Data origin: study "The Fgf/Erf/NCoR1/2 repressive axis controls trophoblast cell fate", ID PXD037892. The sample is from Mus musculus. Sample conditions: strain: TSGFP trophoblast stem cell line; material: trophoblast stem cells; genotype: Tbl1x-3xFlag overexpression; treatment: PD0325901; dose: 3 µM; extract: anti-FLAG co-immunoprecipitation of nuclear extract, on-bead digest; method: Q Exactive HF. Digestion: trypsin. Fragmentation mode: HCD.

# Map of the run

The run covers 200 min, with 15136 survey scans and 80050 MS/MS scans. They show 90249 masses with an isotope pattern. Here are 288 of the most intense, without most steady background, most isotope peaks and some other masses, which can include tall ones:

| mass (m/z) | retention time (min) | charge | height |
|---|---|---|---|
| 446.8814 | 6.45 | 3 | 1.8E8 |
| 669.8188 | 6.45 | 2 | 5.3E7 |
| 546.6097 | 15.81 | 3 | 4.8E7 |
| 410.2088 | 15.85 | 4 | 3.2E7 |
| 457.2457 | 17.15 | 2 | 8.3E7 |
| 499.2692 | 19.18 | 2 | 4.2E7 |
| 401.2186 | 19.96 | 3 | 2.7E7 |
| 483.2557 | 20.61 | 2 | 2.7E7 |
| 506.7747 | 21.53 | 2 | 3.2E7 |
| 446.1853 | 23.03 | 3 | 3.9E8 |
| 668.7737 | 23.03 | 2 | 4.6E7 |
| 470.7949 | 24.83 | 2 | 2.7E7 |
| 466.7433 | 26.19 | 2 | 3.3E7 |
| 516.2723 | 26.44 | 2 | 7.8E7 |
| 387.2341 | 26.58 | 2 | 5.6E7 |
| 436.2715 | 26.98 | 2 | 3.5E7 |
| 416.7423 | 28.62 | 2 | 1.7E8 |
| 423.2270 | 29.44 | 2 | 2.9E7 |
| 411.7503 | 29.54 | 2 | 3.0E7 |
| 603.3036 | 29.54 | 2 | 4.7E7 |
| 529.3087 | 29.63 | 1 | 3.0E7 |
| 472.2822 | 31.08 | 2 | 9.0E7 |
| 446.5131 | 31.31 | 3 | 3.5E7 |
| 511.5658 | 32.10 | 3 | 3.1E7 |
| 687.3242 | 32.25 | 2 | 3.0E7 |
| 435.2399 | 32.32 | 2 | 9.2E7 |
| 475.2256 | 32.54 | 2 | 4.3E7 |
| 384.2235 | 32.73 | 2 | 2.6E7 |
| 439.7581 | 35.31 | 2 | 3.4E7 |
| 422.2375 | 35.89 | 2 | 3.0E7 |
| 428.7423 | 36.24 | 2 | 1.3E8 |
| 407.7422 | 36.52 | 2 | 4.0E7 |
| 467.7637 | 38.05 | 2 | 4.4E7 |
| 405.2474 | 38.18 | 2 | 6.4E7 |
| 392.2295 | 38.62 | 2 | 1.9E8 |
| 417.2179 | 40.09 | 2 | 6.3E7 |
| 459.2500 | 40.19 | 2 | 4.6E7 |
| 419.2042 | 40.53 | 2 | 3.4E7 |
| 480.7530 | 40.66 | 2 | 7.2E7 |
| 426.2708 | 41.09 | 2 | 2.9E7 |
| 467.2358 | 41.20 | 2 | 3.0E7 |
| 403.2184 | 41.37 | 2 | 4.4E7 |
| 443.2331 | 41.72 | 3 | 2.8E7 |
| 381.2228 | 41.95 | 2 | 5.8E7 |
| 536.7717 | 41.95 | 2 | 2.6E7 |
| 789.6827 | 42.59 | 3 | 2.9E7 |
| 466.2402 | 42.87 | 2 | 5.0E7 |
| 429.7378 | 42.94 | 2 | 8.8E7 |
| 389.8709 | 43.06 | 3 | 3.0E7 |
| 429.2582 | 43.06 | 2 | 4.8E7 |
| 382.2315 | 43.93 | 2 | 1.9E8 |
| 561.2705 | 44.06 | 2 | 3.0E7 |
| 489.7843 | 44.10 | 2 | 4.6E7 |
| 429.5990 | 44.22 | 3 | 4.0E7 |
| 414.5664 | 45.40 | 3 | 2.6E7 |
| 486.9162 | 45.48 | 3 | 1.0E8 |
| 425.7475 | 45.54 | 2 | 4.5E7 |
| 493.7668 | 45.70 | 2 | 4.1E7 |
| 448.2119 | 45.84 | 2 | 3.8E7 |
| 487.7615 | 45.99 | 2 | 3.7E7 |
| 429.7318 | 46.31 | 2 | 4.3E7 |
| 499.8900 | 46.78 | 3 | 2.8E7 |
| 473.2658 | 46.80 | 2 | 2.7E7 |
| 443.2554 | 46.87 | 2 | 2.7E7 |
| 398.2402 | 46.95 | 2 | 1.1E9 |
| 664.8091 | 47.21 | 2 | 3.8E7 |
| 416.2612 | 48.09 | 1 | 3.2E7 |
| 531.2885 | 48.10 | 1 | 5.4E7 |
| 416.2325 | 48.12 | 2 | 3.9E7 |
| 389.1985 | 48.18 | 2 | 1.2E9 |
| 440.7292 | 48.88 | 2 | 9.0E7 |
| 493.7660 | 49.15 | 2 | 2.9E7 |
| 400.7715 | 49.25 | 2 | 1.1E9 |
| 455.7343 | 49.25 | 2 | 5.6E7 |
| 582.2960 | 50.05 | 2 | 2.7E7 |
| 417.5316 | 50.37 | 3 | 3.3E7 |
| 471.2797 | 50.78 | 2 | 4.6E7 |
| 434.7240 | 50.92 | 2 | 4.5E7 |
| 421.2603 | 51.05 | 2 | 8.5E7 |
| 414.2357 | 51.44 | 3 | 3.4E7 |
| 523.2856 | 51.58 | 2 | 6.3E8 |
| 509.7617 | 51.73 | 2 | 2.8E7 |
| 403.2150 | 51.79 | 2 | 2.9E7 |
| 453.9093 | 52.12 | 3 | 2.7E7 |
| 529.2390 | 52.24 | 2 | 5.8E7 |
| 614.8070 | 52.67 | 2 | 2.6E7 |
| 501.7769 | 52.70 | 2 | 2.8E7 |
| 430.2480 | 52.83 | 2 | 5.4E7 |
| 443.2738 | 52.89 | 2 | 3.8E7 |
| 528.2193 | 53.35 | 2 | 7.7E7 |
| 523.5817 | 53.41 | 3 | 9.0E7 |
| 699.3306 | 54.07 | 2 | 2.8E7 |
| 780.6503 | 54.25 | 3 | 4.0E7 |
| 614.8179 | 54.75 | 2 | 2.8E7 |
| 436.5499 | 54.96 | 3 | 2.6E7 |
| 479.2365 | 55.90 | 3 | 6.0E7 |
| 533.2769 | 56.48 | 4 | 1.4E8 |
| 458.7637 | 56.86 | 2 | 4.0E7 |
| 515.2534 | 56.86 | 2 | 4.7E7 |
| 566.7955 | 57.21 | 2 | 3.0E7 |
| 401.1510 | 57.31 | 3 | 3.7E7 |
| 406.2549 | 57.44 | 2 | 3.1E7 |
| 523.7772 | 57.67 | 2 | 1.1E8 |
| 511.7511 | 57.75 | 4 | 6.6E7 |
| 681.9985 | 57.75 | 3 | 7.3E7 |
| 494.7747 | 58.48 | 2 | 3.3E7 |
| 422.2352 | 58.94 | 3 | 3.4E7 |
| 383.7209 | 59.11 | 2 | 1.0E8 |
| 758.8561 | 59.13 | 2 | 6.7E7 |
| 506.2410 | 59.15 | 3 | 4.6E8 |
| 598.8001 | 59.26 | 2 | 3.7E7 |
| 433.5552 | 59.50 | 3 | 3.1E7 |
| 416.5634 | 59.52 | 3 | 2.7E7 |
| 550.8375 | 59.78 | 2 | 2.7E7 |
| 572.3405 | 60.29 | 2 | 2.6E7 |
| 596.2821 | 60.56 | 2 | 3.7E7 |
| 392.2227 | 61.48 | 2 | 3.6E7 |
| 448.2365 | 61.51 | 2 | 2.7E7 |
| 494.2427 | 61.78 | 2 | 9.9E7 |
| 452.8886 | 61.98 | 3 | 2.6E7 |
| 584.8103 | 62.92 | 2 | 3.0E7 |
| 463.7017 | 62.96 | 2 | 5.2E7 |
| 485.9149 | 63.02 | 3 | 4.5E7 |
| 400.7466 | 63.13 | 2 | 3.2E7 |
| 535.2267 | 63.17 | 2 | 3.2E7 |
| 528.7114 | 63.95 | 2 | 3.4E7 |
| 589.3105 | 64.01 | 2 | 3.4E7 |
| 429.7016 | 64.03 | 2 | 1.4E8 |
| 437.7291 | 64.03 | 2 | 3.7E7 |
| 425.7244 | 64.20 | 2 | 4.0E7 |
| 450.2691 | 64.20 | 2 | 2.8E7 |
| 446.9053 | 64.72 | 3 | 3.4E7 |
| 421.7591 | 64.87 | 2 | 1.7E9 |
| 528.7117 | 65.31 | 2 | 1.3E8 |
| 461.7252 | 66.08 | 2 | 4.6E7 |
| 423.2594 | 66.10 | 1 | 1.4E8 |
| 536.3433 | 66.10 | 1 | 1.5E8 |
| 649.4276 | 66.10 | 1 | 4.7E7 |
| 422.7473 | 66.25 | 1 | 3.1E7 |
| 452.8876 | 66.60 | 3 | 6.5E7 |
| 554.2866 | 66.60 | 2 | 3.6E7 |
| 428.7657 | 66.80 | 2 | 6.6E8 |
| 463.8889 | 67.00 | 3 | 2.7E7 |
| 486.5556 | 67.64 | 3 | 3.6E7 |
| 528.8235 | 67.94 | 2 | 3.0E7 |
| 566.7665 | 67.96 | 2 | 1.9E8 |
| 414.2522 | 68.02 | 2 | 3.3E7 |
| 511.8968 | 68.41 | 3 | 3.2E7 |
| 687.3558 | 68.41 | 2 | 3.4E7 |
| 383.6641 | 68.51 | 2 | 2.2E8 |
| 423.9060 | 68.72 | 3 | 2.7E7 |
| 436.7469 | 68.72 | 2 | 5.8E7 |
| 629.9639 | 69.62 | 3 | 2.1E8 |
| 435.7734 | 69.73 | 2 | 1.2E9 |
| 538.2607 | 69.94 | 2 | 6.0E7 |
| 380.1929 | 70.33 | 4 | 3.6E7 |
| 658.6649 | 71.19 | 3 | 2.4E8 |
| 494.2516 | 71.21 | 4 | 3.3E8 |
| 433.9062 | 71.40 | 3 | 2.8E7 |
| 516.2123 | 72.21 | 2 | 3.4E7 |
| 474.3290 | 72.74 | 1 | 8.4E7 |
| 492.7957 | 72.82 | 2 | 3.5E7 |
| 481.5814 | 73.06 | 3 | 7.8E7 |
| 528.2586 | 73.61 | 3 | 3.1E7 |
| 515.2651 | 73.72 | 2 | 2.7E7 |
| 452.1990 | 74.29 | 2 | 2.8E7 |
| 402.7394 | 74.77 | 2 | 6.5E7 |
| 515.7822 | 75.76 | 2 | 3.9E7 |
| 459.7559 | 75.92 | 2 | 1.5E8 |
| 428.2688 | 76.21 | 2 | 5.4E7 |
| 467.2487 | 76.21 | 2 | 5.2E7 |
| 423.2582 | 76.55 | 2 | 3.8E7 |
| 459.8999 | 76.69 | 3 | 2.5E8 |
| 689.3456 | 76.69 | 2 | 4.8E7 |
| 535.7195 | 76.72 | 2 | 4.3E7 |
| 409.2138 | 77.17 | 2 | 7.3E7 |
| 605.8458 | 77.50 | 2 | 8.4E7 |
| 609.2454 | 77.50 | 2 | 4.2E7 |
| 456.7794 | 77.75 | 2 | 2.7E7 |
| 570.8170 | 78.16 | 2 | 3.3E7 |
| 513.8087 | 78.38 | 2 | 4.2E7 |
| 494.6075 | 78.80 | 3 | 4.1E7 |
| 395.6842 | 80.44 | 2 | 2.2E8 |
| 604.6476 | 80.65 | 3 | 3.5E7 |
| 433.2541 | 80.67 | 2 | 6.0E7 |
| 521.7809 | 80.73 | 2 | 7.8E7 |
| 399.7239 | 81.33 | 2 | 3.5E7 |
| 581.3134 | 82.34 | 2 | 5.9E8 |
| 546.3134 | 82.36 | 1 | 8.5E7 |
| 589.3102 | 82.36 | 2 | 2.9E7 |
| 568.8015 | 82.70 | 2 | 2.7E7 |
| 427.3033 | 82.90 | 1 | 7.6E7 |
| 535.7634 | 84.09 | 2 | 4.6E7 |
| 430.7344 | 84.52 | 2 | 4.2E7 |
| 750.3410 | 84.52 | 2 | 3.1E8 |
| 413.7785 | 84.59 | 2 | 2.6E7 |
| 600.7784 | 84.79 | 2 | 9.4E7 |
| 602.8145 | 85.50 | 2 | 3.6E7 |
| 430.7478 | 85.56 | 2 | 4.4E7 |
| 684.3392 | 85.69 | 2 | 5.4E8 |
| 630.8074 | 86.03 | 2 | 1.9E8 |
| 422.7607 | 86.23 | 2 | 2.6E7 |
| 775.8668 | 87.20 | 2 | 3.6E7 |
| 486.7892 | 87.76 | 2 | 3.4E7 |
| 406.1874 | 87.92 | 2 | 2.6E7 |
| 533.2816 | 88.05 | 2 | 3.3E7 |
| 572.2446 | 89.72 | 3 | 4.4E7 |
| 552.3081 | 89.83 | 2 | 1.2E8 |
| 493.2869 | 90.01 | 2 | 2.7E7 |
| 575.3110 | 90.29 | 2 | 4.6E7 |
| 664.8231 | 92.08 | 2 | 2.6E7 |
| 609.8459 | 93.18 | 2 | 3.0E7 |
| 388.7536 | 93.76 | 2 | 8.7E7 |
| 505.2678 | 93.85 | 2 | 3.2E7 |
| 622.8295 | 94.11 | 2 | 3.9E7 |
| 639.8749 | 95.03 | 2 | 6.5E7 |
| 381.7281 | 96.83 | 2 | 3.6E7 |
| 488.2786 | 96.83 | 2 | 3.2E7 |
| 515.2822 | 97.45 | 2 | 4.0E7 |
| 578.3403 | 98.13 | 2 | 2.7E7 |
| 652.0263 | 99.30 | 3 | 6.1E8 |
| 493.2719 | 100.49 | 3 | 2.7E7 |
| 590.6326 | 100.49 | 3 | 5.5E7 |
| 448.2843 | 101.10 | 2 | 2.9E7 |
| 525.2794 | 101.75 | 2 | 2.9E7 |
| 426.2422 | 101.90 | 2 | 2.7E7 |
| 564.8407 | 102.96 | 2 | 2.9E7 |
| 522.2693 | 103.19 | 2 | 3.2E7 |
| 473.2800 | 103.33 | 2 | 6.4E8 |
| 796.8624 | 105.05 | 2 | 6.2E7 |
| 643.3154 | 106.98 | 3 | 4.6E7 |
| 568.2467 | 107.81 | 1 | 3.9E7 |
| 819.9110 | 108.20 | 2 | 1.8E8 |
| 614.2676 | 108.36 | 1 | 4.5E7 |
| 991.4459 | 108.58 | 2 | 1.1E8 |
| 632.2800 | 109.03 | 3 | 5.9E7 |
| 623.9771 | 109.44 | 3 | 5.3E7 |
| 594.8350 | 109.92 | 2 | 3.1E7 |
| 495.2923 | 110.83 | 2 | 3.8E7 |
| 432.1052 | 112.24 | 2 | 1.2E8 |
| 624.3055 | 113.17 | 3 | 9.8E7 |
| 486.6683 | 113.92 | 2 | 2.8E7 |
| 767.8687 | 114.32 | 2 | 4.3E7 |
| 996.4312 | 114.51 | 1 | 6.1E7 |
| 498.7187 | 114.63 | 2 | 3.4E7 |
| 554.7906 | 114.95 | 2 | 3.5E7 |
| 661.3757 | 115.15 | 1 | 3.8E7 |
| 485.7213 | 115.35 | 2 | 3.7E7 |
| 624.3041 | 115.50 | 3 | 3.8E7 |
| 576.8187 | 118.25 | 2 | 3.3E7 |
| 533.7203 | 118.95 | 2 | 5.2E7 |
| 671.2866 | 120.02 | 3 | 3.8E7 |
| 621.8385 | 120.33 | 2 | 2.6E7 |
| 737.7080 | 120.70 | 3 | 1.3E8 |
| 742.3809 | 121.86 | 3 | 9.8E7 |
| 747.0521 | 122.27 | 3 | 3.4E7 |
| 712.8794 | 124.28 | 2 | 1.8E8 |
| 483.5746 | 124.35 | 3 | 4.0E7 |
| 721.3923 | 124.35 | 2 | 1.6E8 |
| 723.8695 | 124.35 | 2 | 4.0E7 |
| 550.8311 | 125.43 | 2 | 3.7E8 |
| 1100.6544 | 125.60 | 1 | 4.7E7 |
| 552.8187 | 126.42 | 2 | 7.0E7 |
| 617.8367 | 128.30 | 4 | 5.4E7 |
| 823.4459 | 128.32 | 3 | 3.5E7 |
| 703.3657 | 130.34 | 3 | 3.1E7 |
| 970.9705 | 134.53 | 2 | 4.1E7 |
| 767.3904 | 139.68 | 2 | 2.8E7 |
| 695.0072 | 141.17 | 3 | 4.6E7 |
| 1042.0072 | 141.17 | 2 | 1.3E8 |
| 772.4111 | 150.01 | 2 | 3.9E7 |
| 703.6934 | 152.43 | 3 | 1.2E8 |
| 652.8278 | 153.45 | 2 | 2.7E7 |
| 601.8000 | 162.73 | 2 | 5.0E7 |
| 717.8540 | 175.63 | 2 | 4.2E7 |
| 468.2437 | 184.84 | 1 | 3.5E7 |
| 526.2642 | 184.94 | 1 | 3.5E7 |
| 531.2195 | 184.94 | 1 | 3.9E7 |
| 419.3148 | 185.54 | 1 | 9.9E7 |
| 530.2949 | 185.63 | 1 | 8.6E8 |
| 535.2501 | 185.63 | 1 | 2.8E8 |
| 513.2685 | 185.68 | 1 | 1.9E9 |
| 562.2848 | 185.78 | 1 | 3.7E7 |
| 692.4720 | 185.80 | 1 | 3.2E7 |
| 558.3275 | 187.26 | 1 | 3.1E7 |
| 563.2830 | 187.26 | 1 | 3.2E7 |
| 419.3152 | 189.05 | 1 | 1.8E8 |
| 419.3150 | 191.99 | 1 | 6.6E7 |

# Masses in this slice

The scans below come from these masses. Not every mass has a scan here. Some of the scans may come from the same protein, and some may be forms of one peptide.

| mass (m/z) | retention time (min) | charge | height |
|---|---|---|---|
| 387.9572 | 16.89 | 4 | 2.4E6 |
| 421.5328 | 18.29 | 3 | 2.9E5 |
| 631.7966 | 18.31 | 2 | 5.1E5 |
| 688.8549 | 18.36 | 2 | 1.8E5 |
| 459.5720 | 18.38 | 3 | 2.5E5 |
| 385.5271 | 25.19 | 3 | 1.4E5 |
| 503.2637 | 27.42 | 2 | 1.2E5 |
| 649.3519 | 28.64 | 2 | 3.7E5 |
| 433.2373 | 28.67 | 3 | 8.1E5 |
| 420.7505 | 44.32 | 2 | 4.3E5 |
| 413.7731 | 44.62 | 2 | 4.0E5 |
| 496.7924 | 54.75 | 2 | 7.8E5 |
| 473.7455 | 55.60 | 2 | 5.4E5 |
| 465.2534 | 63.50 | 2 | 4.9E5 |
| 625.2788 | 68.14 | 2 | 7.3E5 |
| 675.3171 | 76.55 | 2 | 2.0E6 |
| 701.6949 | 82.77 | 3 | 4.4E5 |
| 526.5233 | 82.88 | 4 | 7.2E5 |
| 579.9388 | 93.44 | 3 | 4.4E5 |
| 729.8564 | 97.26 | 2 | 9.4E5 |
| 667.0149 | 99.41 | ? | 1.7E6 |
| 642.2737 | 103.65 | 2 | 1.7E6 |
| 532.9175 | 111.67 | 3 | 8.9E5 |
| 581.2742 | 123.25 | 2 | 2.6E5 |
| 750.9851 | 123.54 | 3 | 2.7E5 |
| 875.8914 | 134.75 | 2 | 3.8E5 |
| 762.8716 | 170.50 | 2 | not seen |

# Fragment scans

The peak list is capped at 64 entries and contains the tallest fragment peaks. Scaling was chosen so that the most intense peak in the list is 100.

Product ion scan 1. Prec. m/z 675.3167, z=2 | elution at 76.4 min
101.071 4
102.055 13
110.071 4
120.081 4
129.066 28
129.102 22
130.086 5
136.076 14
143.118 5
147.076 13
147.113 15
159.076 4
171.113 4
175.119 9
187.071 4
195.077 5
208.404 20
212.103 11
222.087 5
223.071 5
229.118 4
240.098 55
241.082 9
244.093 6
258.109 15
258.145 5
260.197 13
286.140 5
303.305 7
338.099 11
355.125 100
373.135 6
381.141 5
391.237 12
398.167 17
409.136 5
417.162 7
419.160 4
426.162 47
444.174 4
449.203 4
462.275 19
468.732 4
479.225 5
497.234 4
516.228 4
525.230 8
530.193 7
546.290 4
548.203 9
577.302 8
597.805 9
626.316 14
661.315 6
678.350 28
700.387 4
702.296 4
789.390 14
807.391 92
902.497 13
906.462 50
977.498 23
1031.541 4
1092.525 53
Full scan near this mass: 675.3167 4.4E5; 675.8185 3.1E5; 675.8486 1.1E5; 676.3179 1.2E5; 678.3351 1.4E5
Likeliest peptide: EQDAVETDAMIK
Reliability: 99%
Not ruled out: none
Fragment ions: imm Q 101.071, a1 102.055, y1-H2O 129.102, y1-NH3 130.086, int. AV-CO 143.118, y1 147.113, int. DA-CO 159.076, int. AV 171.113, int. DA 187.071, int. VE 229.118, b2-H2O 240.098, b2-NH3 241.082, int. QD 244.093, b2 258.109, y2 260.197, int. DAV 286.140, b3-H2O 355.125, b3 373.135, y3 391.237, int. ETDA 417.162, int. TDAM 419.160, b4-H2O 426.162, b4 444.174, y4 462.275, b5-H2O 525.230, y5 577.302, y6 678.350, y7 807.391, y8 906.462, y9 977.498, y10 1092.525
Further peaks fit a co-eluting peptide: VGYELKDEIER (2+, m/z 675.85): y1 175.119, b4 449.203, y4 546.290, y5 661.315, y7 902.497, y8 1031.541

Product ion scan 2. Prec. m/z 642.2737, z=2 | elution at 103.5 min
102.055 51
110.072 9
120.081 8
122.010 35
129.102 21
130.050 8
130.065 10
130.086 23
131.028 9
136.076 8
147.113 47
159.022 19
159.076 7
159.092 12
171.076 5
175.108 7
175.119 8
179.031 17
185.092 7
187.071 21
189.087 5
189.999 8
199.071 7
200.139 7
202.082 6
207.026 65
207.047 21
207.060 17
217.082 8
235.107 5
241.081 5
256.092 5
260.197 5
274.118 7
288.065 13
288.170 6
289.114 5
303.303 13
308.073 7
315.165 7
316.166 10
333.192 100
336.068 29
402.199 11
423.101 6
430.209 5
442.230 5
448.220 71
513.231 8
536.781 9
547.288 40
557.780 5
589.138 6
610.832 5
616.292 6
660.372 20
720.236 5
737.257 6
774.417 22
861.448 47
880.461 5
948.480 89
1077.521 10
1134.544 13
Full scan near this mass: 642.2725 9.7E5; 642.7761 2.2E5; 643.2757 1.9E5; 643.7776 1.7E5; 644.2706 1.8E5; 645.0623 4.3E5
Likeliest peptide: unknown

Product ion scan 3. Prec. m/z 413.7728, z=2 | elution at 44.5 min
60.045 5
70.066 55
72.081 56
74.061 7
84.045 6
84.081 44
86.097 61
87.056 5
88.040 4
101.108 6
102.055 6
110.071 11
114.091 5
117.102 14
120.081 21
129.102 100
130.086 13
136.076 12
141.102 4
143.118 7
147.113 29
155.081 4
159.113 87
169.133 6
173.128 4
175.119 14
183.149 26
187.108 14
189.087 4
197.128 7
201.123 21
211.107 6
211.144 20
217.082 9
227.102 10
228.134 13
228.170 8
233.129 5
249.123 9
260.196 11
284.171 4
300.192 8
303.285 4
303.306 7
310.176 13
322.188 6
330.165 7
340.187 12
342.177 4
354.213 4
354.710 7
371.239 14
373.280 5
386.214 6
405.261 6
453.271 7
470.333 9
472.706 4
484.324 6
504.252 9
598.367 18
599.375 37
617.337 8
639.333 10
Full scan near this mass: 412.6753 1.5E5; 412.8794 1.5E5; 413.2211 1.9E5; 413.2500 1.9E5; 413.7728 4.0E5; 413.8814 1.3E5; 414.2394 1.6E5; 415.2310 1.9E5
Likeliest peptide: KVPEILK
Reliability: 75%
Not ruled out: IDKPILK (prob. 5%)
The evidence is split between these peptides.
Fragment ions (best match): imm P 70.066, imm V 72.081, imm E-H2O 84.045, imm K-NH3 84.081, imm L/I 86.097, a1 101.108, imm E 102.055, y1-H2O 129.102, y1-NH3 130.086, y1 147.113, b2-NH3 211.144, b2 228.170, y2 260.196, y5++ 300.192, int. PEI 340.187, y3 373.280, precursor-NH3++ 405.261, int. PEIL 453.271, y5 599.375

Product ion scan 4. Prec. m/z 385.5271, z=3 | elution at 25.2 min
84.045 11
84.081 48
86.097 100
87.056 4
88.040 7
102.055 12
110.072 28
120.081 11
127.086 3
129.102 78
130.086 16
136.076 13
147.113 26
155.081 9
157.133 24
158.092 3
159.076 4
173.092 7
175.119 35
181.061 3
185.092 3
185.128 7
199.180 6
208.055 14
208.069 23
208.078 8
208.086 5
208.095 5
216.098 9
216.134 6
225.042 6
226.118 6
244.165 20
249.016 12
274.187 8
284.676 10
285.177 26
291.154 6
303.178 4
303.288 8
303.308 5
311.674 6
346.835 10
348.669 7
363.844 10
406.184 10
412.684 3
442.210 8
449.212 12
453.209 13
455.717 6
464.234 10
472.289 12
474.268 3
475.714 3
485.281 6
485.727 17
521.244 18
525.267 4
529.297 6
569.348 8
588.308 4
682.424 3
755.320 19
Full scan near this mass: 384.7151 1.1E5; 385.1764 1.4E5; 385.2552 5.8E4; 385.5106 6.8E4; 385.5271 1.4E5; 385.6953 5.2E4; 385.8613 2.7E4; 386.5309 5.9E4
Likeliest peptide: LASKDDGSSFK
Reliability: 99%
Not ruled out: none
Fragment ions: imm K-NH3 84.081, imm L/I 86.097, imm D 88.040, imm F 120.081, y1-H2O 129.102, y1-NH3 130.086, y1 147.113, a2 157.133, b2 185.128, a3 244.165, y8++ 442.210, y9++ 485.727, y10++ 521.244, y5 525.267, y7 755.320

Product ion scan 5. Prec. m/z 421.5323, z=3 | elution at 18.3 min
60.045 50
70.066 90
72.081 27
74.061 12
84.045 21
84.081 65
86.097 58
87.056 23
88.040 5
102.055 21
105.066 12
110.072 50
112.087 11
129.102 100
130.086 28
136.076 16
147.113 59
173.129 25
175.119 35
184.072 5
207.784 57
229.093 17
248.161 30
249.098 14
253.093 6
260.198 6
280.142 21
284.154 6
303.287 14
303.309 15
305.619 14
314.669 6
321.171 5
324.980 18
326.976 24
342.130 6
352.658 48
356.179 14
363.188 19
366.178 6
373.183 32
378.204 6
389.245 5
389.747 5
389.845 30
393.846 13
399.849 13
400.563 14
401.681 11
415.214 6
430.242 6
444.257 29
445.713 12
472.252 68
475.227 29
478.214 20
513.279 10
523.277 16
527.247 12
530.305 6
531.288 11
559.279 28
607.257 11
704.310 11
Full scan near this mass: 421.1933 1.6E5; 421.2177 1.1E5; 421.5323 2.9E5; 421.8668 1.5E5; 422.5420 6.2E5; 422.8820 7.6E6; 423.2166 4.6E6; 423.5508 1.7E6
Likeliest peptide: RESVSPEDSEK
Reliability: 99%
Not ruled out: none
Fragment ions: imm S 60.045, imm P 70.066, imm V 72.081, y1++ 74.061, imm E-H2O 84.045, imm K-NH3 84.081, imm D 88.040, imm E 102.055, imm R-NH3 112.087, y1-H2O 129.102, y1-NH3 130.086, y1 147.113, b5++ 280.142, int. PED 342.130, y6++ 352.658, y3 363.188, b3 373.183, a4 444.257, y8++ 445.713, b4 472.252, y4 478.214, a5 531.288, b5 559.279, y5 607.257, y6 704.310

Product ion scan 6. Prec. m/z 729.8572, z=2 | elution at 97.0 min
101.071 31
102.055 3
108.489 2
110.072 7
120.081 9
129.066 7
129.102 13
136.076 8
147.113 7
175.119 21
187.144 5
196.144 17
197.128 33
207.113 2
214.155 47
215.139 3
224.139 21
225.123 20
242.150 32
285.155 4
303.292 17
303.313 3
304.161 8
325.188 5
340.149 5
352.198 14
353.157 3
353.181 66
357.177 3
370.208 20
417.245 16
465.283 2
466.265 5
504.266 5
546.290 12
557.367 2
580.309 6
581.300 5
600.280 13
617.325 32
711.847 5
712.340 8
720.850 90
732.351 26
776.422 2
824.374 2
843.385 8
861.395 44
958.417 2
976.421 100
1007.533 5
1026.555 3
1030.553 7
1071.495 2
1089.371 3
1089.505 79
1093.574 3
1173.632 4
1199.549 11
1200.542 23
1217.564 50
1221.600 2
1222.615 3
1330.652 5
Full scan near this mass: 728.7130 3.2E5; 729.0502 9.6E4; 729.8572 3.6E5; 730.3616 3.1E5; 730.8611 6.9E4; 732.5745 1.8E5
Likeliest peptide: QLQLDEDAELER
Reliability: 99%
Not ruled out: none
Fragment ions: a1 101.071, imm E 102.055, y1 175.119, a2 214.155, b2-H2O 224.139, b2-NH3 225.123, b2 242.150, y2 304.161, b3-H2O 352.198, b3-NH3 353.181, int. QLD 357.177, b3 370.208, y3 417.245, b4-H2O 465.283, b4-NH3 466.265, y4 546.290, b5-H2O 580.309, y10-H2O++ 600.280, y5 617.325, precursor-H2O++ 720.850, y6 732.351, b7-H2O 824.374, y7-H2O 843.385, y7 861.395, y8-H2O 958.417, y8 976.421, y9-H2O 1071.495, y9 1089.505, y10-H2O 1199.549, y10-NH3 1200.542, y10 1217.564, y11 1330.652

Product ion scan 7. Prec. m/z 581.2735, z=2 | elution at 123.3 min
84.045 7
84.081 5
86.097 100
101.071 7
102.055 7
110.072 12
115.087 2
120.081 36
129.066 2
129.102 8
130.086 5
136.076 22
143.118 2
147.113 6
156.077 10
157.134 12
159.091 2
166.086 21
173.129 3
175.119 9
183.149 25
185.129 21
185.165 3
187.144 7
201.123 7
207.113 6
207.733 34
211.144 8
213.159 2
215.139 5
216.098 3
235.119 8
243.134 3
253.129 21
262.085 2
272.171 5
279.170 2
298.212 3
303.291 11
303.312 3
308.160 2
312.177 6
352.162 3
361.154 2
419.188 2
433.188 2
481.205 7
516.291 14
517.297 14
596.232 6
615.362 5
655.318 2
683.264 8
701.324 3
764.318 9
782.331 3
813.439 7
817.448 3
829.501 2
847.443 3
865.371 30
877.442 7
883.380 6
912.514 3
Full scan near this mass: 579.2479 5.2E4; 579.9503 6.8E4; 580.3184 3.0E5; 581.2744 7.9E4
Likeliest peptide: DVHEDSVTIF
Reliability: 99%
Not ruled out: none
Fragment ions: imm E-H2O 84.045, imm L/I 86.097, imm E 102.055, imm H 110.072, imm F 120.081, y1 166.086, int. VT-CO 173.129, int. TI-CO 187.144, int. VT 201.123, int. TI 215.139, y2 279.170, b3 352.162, b8-H2O++ 433.188, b4 481.205, b5 596.232, b6 683.264, b7-H2O 764.318, b7 782.331, b8-H2O 865.371, b8 883.380

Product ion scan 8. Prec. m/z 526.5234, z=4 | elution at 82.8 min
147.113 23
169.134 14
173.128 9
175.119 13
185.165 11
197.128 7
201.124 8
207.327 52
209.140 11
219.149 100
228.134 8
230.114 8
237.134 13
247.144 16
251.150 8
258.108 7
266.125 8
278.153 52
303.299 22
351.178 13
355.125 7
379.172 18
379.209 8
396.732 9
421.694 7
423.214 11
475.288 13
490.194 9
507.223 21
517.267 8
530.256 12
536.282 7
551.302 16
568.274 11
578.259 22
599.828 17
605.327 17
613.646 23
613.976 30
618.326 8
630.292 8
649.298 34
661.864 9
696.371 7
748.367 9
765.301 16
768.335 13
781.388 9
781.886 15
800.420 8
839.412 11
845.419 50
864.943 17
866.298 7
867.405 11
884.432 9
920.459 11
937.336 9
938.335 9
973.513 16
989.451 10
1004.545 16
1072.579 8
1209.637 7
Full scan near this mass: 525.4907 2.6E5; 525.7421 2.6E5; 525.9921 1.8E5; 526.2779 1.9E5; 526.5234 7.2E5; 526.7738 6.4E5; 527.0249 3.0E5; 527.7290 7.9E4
Likeliest peptide: FVQENYLHVKPVAAGGDMK
Reliability: 99%
Not ruled out: none
Fragment ions: y1 147.113, int. PV-CO 169.134, int. PV 197.128, int. HV-CO 209.140, a2 219.149, int. VQ 228.134, int. QE-CO 230.114, int. HV 237.134, b2 247.144, int. LH 251.150, int. QE 258.108, y2 278.153, y9++ 423.214, y5-NH3 490.194, y5 507.223, y6 578.259, y12++ 605.327, y7 649.298, y13++ 661.864, y8 748.367, y15++ 800.420, y9 845.419, y16++ 864.943, y17-NH3++ 920.459, y10 973.513, y11 1072.579, y12 1209.637

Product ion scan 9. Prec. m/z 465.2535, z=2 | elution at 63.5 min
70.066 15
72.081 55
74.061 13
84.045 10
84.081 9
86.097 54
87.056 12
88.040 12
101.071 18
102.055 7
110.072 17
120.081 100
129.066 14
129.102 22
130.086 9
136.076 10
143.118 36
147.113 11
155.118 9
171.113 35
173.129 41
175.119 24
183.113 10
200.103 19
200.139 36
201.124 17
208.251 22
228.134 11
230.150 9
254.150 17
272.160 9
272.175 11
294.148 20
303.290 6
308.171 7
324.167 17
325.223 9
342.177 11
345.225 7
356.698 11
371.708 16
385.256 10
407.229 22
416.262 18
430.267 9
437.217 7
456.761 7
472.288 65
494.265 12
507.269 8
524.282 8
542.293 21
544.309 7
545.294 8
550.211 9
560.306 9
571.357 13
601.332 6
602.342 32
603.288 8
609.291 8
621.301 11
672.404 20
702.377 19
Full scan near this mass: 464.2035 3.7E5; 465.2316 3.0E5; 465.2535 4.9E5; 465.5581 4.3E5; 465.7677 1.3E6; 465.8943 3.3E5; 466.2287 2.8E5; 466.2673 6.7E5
Likeliest peptide: GAAQWAAVR
Reliability: 99%
Not ruled out: none
Fragment ions: imm V 72.081, imm Q-NH3 84.045, a2 101.071, b2 129.066, y1 175.119, b3 200.103, y3 345.225, y4 416.262, y5 602.342

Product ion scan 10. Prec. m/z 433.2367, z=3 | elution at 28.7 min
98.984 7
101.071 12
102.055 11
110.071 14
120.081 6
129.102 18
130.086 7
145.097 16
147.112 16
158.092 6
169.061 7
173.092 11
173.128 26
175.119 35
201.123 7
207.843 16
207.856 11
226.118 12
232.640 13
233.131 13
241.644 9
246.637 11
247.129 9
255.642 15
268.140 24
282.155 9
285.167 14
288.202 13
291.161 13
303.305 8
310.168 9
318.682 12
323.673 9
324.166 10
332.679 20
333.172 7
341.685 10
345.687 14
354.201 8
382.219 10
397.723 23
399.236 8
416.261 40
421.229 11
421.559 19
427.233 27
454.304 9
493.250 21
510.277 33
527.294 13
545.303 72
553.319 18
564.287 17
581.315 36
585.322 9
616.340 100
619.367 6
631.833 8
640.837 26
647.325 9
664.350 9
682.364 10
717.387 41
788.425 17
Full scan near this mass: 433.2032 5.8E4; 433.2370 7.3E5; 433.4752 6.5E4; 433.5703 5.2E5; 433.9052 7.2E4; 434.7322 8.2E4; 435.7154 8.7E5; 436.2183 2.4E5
Likeliest peptide: QRPQATAEQIR
Reliability: 99%
Not ruled out: none
Fragment ions: a1 101.071, imm E 102.055, int. AT-CO 145.097, y1-NH3 158.092, int. AT 173.092, y1 175.119, int. PQ 226.118, b4-H2O++ 246.637, b4-NH3++ 247.129, b4++ 255.642, b2-NH3 268.140, b5-H2O++ 282.155, b2 285.167, y2 288.202, b5++ 291.161, b6-H2O++ 332.679, b6-NH3++ 333.172, b6++ 341.685, b3 382.219, y3-NH3 399.236, y3 416.261, precursor-H2O+++ 427.233, b4-NH3 493.250, b4 510.277, y4-H2O 527.294, y4 545.303, a5 553.319, b5-NH3 564.287, b5 581.315, y10++ 585.322, y5 616.340, b6-H2O 664.350, b6 682.364, y6 717.387, y7 788.425

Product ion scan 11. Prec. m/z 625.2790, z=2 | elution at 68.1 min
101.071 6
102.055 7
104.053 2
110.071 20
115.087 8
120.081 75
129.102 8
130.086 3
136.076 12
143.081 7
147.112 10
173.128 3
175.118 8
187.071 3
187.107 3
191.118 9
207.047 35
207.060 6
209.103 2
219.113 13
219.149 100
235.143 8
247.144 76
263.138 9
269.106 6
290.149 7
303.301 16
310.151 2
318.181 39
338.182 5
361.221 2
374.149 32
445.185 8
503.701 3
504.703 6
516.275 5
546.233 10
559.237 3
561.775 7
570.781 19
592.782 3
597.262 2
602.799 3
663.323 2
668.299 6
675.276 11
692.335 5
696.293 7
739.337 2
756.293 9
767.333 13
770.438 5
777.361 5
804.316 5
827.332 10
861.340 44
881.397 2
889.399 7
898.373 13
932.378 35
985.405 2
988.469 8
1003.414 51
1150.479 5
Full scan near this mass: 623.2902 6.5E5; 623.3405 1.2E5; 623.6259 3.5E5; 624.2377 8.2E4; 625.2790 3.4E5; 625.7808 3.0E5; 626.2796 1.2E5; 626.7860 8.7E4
Likeliest peptide: VFAAGEETAHMS
Reliability: 99%
Not ruled out: none
Fragment ions: imm E 102.055, imm M 104.053, imm H 110.071, int. AA-CO 115.087, imm F 120.081, int. AA 143.081, int. GE 187.071, int. FA-CO 191.118, int. AH 209.103, int. FA 219.113, a2 219.149, b2 247.144, int. HM 269.106, int. FAA 290.149, int. TAH 310.151, b3 318.181, y3 374.149, y4 445.185, y5 546.233, y6 675.276, y7 804.316, y8 861.340, y9 932.378, y10-H2O 985.405, y10 1003.414, y11 1150.479

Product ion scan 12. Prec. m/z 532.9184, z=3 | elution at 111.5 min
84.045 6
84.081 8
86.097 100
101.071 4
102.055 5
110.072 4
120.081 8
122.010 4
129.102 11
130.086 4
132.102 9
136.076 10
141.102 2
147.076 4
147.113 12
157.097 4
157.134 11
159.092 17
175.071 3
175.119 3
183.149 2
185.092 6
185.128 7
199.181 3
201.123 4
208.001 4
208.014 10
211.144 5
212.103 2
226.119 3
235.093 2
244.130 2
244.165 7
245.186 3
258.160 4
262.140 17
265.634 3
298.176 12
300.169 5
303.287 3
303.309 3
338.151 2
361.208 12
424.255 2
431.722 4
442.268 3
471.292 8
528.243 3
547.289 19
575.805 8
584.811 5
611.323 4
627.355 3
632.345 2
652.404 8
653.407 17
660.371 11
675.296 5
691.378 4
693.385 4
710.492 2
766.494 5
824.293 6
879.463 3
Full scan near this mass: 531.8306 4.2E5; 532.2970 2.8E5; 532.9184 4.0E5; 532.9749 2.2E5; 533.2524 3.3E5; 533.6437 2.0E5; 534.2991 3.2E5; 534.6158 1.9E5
Likeliest peptide: SSNKEEC[Methylthio]LLWVDK
Reliability: 99%
Not ruled out: none
Fragment ions: imm E-H2O 84.045, imm K-NH3 84.081, imm L/I 86.097, imm E 102.055, y1-H2O 129.102, y1-NH3 130.086, a2 147.076, y1 147.113, imm W 159.092, b2 175.071, y2-H2O 244.130, y2 262.140, y4-NH3++ 265.634, int. LW 300.169, b6++ 338.151, y3 361.208, b5-H2O 528.243, y4 547.289, y5 660.371, b6 675.296, b7 824.293

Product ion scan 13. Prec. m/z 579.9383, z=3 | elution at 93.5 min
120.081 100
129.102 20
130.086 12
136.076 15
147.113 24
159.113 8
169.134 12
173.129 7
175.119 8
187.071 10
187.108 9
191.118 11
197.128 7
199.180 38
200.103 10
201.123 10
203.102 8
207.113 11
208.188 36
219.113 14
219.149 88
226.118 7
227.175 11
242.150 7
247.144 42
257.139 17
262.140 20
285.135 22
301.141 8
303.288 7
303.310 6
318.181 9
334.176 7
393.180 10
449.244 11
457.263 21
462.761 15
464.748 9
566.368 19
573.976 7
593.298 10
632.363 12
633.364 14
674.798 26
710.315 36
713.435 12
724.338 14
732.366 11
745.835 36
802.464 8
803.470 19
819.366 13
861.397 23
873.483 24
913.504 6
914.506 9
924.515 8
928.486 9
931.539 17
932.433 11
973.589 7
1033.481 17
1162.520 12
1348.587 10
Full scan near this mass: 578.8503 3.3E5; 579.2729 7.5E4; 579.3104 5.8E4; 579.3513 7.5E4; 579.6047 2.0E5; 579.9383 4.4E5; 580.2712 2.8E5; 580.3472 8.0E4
Likeliest peptide: VFAAGEETAHMSLMDK picked at isotope +1
Reliability: 99%
Not ruled out: none
Fragment ions: imm F 120.081, y1-H2O 129.102, y1-NH3 130.086, y1 147.113, int. SL-CO 173.129, int. GE 187.071, int. FA-CO 191.118, int. AAG 200.103, int. SL 201.123, int. FA 219.113, a2 219.149, b2 247.144, y2 262.140, b3 318.181, y3 393.180, y5 593.298, y12++ 674.798, y13++ 710.315, y6 724.338, y14++ 745.835, y15++ 819.366, y7 861.397, y8 932.433, y9 1033.481, y10 1162.520, y12 1348.587

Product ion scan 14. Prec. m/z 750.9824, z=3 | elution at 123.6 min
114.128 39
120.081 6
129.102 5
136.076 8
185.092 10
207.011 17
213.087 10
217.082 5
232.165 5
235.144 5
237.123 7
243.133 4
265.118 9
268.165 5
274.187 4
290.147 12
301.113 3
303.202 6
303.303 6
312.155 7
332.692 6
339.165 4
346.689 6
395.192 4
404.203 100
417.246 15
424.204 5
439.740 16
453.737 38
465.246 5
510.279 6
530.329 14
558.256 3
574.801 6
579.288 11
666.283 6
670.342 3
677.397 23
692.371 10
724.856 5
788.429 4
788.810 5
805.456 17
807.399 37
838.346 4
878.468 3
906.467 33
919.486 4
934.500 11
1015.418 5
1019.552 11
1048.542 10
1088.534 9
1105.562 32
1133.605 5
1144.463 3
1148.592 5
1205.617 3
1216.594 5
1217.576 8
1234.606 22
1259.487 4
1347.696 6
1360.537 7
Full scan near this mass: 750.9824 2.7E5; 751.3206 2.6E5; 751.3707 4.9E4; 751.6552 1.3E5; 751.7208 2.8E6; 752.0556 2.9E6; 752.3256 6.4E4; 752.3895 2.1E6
Likeliest peptide: DPVTYVSETDEDDDFVC[Methylthio]KK
Reliability: 90%
Not ruled out: none
Fragment ions: imm F 120.081, y1-H2O 129.102, imm Y 136.076, a2 185.092, b2 213.087, b3 312.155, b4-H2O 395.192, y3 424.204, b5-H2O 558.256, y5 670.342, y13++ 788.810, y14++ 838.346, y8 1015.418, y9 1144.463, y10 1259.487, y11 1360.537

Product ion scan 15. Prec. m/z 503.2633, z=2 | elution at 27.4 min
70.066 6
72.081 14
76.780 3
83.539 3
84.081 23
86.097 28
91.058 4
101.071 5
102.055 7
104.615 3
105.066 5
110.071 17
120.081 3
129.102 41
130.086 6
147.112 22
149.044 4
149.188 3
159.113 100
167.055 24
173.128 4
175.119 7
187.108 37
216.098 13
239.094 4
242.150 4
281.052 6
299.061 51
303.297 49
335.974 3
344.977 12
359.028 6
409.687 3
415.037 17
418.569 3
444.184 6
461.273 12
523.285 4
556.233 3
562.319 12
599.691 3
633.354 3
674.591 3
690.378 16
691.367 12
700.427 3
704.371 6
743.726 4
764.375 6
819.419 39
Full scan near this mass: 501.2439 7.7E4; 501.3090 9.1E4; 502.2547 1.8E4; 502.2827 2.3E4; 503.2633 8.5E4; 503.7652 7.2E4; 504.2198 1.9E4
Likeliest peptide: SVEGATGSAVK
Reliability: 99%
Not ruled out: none
Fragment ions: imm V 72.081, imm K-NH3 84.081, imm E 102.055, y1-H2O 129.102, y1-NH3 130.086, y1 147.112, a2 159.113, b2 187.108, int. GSA 216.098, y5 461.273, y6 562.319, y7 633.354, y8 690.378, y9 819.419

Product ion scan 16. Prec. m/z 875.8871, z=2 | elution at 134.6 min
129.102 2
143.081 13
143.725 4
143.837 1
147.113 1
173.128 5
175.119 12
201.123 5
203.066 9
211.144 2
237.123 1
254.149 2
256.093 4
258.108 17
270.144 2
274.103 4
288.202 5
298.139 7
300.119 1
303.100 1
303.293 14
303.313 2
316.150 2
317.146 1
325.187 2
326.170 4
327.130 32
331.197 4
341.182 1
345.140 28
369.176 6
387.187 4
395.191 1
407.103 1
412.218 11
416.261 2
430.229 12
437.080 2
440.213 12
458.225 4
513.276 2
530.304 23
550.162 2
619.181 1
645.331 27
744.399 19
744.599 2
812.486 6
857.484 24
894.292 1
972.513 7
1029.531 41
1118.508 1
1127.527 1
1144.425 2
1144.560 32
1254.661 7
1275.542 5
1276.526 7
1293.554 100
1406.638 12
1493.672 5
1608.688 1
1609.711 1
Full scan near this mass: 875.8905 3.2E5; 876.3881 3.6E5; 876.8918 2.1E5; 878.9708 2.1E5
Likeliest peptide: AADSIC[Methylthio]DGDLVDNQIR
Reliability: 99%
Not ruled out: none
Fragment ions: b2 143.081, int. SI-CO 173.128, y1 175.119, int. SI 201.123, int. DS 203.066, int. ADS-H2O 256.093, b3 258.108, int. ADS 274.103, y2 288.202, int. DSI-H2O 298.139, int. DSI 316.150, a4 317.146, b4-H2O 327.130, b4 345.140, int. ADSI 387.187, y3 416.261, a5 430.229, int. C[Methylthio]DGD 437.080, b5-H2O 440.213, b5 458.225, y4-NH3 513.276, y4 530.304, y5 645.331, y6 744.399, y7 857.484, b9 894.292, y8 972.513, y9 1029.531, y10-NH3 1127.527, y10 1144.560, y11-H2O 1275.542, y11-NH3 1276.526, y11 1293.554, y12 1406.638, y13 1493.672, y14 1608.688

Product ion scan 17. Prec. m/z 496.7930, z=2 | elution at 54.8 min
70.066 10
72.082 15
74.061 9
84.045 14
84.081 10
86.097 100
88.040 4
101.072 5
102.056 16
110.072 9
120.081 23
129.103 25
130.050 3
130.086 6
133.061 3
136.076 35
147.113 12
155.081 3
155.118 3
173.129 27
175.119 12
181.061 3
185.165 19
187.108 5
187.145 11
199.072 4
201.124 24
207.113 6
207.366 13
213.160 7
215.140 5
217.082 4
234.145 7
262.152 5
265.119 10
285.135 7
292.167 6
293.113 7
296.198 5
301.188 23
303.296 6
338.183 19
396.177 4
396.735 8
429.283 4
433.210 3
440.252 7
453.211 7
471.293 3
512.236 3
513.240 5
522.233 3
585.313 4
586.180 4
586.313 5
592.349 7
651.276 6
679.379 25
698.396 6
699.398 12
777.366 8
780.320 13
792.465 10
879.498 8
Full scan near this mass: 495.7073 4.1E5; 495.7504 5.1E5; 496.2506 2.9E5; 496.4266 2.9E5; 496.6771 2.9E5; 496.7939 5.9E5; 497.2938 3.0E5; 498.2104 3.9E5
Likeliest peptide: LSLSYKPGK
Reliability: 99%
Not ruled out: none
Fragment ions: imm P 70.066, imm K-NH3 84.081, imm L/I 86.097, y1-H2O 129.103, y1-NH3 130.086, imm Y 136.076, y1 147.113, int. PG 155.081, a2 173.129, y2-NH3 187.108, b2 201.124, int. YK 292.167, b3-H2O 296.198, y3 301.188, y7++ 396.735, y4 429.283, y8++ 440.252, y5 592.349, y6 679.379, y7 792.465, y8 879.498

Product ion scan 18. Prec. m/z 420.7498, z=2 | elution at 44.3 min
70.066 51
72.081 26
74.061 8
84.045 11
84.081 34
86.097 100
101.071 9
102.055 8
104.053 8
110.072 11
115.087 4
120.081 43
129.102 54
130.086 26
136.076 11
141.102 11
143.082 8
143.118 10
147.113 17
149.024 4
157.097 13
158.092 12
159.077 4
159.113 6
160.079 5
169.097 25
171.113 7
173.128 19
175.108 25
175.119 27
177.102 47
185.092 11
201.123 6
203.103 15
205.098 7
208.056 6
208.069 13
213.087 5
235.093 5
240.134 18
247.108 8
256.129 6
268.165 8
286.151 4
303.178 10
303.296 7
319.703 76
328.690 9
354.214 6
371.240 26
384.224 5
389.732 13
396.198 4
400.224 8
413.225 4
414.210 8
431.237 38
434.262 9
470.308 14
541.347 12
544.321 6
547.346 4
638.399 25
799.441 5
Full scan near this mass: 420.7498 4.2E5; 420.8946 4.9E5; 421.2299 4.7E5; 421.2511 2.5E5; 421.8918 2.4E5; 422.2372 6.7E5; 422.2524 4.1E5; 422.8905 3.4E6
Likeliest peptide: TTPAVPVR
Reliability: 99%
Not ruled out: none
Fragment ions: imm P 70.066, imm V 72.081, a1 74.061, y1-NH3 158.092, a2 175.108, y1 175.119, b2-H2O 185.092, b2 203.103, int. PAV 268.165, y6++ 319.703, y3-NH3 354.214, y3 371.240, y4 470.308, y5 541.347, y6 638.399

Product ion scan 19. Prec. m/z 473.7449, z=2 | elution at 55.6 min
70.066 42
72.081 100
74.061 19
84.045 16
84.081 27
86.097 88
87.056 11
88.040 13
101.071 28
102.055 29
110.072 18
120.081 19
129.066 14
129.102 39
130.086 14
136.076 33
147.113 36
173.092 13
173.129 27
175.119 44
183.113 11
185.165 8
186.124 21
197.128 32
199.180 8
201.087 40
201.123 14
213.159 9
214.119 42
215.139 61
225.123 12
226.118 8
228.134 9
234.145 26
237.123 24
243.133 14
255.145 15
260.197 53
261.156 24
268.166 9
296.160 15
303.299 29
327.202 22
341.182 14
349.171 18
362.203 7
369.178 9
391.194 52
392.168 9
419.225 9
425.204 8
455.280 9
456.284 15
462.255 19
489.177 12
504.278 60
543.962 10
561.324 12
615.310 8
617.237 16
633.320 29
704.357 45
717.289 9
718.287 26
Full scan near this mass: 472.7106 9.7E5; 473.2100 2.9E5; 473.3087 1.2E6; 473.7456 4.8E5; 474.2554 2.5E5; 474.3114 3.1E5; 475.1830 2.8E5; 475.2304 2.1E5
Likeliest peptide: ELAEISER
Reliability: 99%
Not ruled out: none
Fragment ions: imm E-H2O 84.045, imm L/I 86.097, a1 102.055, y1 175.119, a2 215.139, b2-H2O 225.123, b2 243.133, b3-H2O 296.160, y3 391.194, b4-H2O 425.204, y4 504.278, y5-H2O 615.310, y5 633.320, y6 704.357

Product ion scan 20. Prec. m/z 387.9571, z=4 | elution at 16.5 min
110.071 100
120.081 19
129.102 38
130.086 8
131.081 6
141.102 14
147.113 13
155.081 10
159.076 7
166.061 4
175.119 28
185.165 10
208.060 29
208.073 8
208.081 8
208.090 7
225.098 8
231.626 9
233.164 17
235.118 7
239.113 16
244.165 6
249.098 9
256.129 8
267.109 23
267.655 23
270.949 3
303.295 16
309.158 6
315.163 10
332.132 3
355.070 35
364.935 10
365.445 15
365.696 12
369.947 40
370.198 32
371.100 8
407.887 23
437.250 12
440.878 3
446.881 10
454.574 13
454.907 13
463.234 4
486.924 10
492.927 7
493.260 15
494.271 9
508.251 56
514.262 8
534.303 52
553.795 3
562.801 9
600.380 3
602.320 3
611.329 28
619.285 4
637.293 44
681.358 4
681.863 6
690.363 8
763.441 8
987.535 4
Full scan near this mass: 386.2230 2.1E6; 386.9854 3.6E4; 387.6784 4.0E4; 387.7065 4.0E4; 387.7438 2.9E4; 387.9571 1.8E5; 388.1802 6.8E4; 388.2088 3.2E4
Likeliest peptide: unidentified

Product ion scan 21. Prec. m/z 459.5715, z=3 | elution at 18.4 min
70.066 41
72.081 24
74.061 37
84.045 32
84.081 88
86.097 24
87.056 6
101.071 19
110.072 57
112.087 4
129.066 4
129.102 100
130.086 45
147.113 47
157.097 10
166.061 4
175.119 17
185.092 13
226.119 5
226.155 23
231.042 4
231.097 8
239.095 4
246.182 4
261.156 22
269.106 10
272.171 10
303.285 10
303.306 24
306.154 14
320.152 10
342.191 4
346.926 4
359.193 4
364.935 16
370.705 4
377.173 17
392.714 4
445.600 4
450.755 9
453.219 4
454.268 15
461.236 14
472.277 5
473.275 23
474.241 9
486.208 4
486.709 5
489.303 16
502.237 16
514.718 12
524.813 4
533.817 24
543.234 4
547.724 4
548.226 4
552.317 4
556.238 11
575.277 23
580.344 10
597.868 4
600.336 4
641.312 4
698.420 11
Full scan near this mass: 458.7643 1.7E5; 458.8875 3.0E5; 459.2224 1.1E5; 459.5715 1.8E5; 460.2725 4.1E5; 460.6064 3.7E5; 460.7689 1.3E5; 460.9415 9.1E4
Likeliest peptide: KTELQTTNAENK
Reliability: 99%
Not ruled out: none
Fragment ions: y1++ 74.061, imm E-H2O 84.045, imm K-NH3 84.081, imm L/I 86.097, imm N 87.056, imm Q 101.071, y1-H2O 129.102, y1-NH3 130.086, y1 147.113, y2 261.156, b6-H2O++ 342.191, b3 359.193, b7-H2O++ 392.714, y8++ 453.219, b4-H2O 454.268, y4 461.236, b4 472.277, y5 575.277, b5 600.336

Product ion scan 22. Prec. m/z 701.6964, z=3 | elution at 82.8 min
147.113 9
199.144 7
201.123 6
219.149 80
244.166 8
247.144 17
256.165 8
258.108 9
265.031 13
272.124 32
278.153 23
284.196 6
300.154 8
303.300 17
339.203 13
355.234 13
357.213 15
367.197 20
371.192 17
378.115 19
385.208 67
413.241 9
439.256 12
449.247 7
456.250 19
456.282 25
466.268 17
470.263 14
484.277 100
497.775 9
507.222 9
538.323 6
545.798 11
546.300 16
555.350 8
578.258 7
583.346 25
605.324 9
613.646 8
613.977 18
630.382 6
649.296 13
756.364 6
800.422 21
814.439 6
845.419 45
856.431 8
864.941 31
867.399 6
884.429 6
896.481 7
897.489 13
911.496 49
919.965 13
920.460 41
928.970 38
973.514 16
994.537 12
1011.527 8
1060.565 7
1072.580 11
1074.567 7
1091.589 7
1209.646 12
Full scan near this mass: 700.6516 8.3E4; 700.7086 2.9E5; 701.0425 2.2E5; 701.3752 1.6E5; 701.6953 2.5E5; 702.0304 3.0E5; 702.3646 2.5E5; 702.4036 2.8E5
Same neutral mass as scan 8, at another charge and at about the same time. Shared peaks include that scan's y7, y9, y10, y11, y12, y12++, y15++ and y16++.
Likeliest peptide: FVQENYLHVKPVAAGGDMK
Reliability: 99%
Not ruled out: none
Fragment ions: y1 147.113, a2 219.149, b2 247.144, y2 278.153, int. PVAA 339.203, y5 507.222, y6 578.258, y12++ 605.324, y7 649.296, y15++ 800.422, y9 845.419, y16-NH3++ 856.431, y16++ 864.941, y17-H2O++ 919.965, y17-NH3++ 920.460, y17++ 928.970, y10 973.514, y11 1072.580, y12 1209.646

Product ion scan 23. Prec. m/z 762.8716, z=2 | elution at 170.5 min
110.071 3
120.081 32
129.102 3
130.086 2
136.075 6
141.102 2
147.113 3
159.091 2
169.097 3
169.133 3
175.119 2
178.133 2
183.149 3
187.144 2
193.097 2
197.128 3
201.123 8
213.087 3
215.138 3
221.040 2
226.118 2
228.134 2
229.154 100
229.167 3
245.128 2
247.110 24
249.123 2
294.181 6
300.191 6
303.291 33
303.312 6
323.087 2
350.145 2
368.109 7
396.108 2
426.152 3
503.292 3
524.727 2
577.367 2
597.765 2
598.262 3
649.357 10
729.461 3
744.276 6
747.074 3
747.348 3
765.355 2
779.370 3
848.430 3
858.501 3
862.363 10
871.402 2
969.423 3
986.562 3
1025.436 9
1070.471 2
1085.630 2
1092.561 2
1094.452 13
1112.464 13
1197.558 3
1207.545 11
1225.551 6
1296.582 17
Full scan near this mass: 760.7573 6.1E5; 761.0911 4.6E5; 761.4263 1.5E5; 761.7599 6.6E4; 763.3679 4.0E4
Likeliest peptide: SDLFFHDYSIAPL
Reliability: 98%
Not ruled out: none
Fragment ions: imm H 110.071, imm F 120.081, imm Y 136.075, int. AP-CO 141.102, int. AP 169.097, int. SI 201.123, y2 229.154, y3 300.191, b6 747.348, b7 862.363, b8 1025.436, b9-H2O 1094.452, b9 1112.464, a10 1197.558, b10-H2O 1207.545, b10 1225.551, b11 1296.582

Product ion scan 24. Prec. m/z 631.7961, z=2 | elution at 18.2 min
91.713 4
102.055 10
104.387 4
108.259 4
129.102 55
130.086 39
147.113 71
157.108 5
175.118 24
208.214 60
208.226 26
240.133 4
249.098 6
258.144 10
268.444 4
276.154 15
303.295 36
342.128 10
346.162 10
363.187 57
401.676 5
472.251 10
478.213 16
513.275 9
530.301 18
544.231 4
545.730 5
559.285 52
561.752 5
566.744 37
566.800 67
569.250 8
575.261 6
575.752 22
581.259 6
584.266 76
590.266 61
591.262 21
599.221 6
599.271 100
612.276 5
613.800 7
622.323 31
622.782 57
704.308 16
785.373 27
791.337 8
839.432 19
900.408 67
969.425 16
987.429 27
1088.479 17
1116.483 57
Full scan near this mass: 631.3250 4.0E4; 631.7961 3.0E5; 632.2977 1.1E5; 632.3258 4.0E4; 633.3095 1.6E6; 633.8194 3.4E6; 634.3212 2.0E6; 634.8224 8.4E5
The same neutral mass as scan 5, in a different charge state and at about the same time. The peaks in common include scan 5's b4, b5, y1, y3, y4 and y6.
Likeliest peptide: RESVSPEDSEK
Reliability: 99%
Not ruled out: none
Fragment ions: imm E 102.055, y1-H2O 129.102, y1-NH3 130.086, y1 147.113, y2-H2O 258.144, y2 276.154, int. PED 342.128, y3-NH3 346.162, y3 363.187, b4 472.251, y4 478.213, b5 559.285, precursor-H2O++ 622.782, y6 704.308, b7 785.373, y7 791.337, b8 900.408, b9-H2O 969.425, b9 987.429, y10-H2O 1088.479, b10 1116.483

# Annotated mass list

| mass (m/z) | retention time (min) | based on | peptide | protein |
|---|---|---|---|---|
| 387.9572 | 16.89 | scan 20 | unlabelled | - |
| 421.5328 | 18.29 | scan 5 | RESVSPEDSEK | Rfc1 |
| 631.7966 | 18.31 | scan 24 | RESVSPEDSEK | Rfc1 |
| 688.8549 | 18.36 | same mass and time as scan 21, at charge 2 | KTELQTTNAENK | Slc4a1ap |
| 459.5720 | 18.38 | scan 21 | KTELQTTNAENK | Slc4a1ap |
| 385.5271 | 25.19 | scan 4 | LASKDDGSSFK | Rfc1 |
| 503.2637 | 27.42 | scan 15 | SVEGATGSAVK | Ubap2l |
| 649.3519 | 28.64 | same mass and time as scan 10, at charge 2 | QRPQATAEQIR | Ubap2l |
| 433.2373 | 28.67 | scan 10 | QRPQATAEQIR | Ubap2l |
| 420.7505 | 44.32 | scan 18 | TTPAVPVR | Cdca5 |
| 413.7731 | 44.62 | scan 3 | KVPEILK (uncertain) | Cdca5, if the peptide is right |
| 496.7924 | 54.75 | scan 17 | LSLSYKPGK | Rfc1 |
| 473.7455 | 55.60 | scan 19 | ELAEISER | Slc4a1ap |
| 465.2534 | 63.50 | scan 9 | GAAQWAAVR | Utp3 |
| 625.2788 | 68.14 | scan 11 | VFAAGEETAHMS | Rfc1 |
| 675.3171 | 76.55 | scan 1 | EQDAVETDAMIK | Rfc1 |
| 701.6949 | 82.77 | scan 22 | FVQENYLHVKPVAAGGDMK | Rfc1 |
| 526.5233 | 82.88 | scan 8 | FVQENYLHVKPVAAGGDMK | Rfc1 |
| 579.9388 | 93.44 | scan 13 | VFAAGEETAHMSLMDK picked at isotope +1 | Rfc1 |
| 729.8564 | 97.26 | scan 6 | QLQLDEDAELER | Rfc1 |
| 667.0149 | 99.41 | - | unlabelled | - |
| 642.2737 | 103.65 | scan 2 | unlabelled | - |
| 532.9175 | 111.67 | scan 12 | SSNKEEC[Methylthio]LLWVDK | Rfc1 |
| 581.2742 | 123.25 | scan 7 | DVHEDSVTIF | Fxr2 |
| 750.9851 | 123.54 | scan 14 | DPVTYVSETDEDDDFVC[Methylthio]KK | Rfc1 |
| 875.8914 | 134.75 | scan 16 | AADSIC[Methylthio]DGDLVDNQIR | Rfc1 |
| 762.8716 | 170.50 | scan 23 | SDLFFHDYSIAPL | Rfc1 |

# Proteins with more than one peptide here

- Scans 1, 4, 5, 6, 8, 11, 12, 13, 14, 16, 17, 22, 23 and 24: 12 peptides of Replication factor C subunit 1 (Rfc1, P35601). These scans cover residues 88-96, 101-119, 205-216, 361-371, 561-573, 619-629, 839-886, 895-910 and 1093-1104 of its 1131 residues.
- Scans 10 and 15: 2 peptides of Ubiquitin-associated protein 2-like (Ubap2l, Q80X50). These scans cover residues 27-37 and 654-664 of its 1107 residues.
- Scans 19 and 21: 2 peptides of Solute carrier family 4 (anion exchanger), member 1, adaptor protein (Slc4a1ap, E9PX68). These scans cover residues 458-465 and 534-545 of its 744 residues.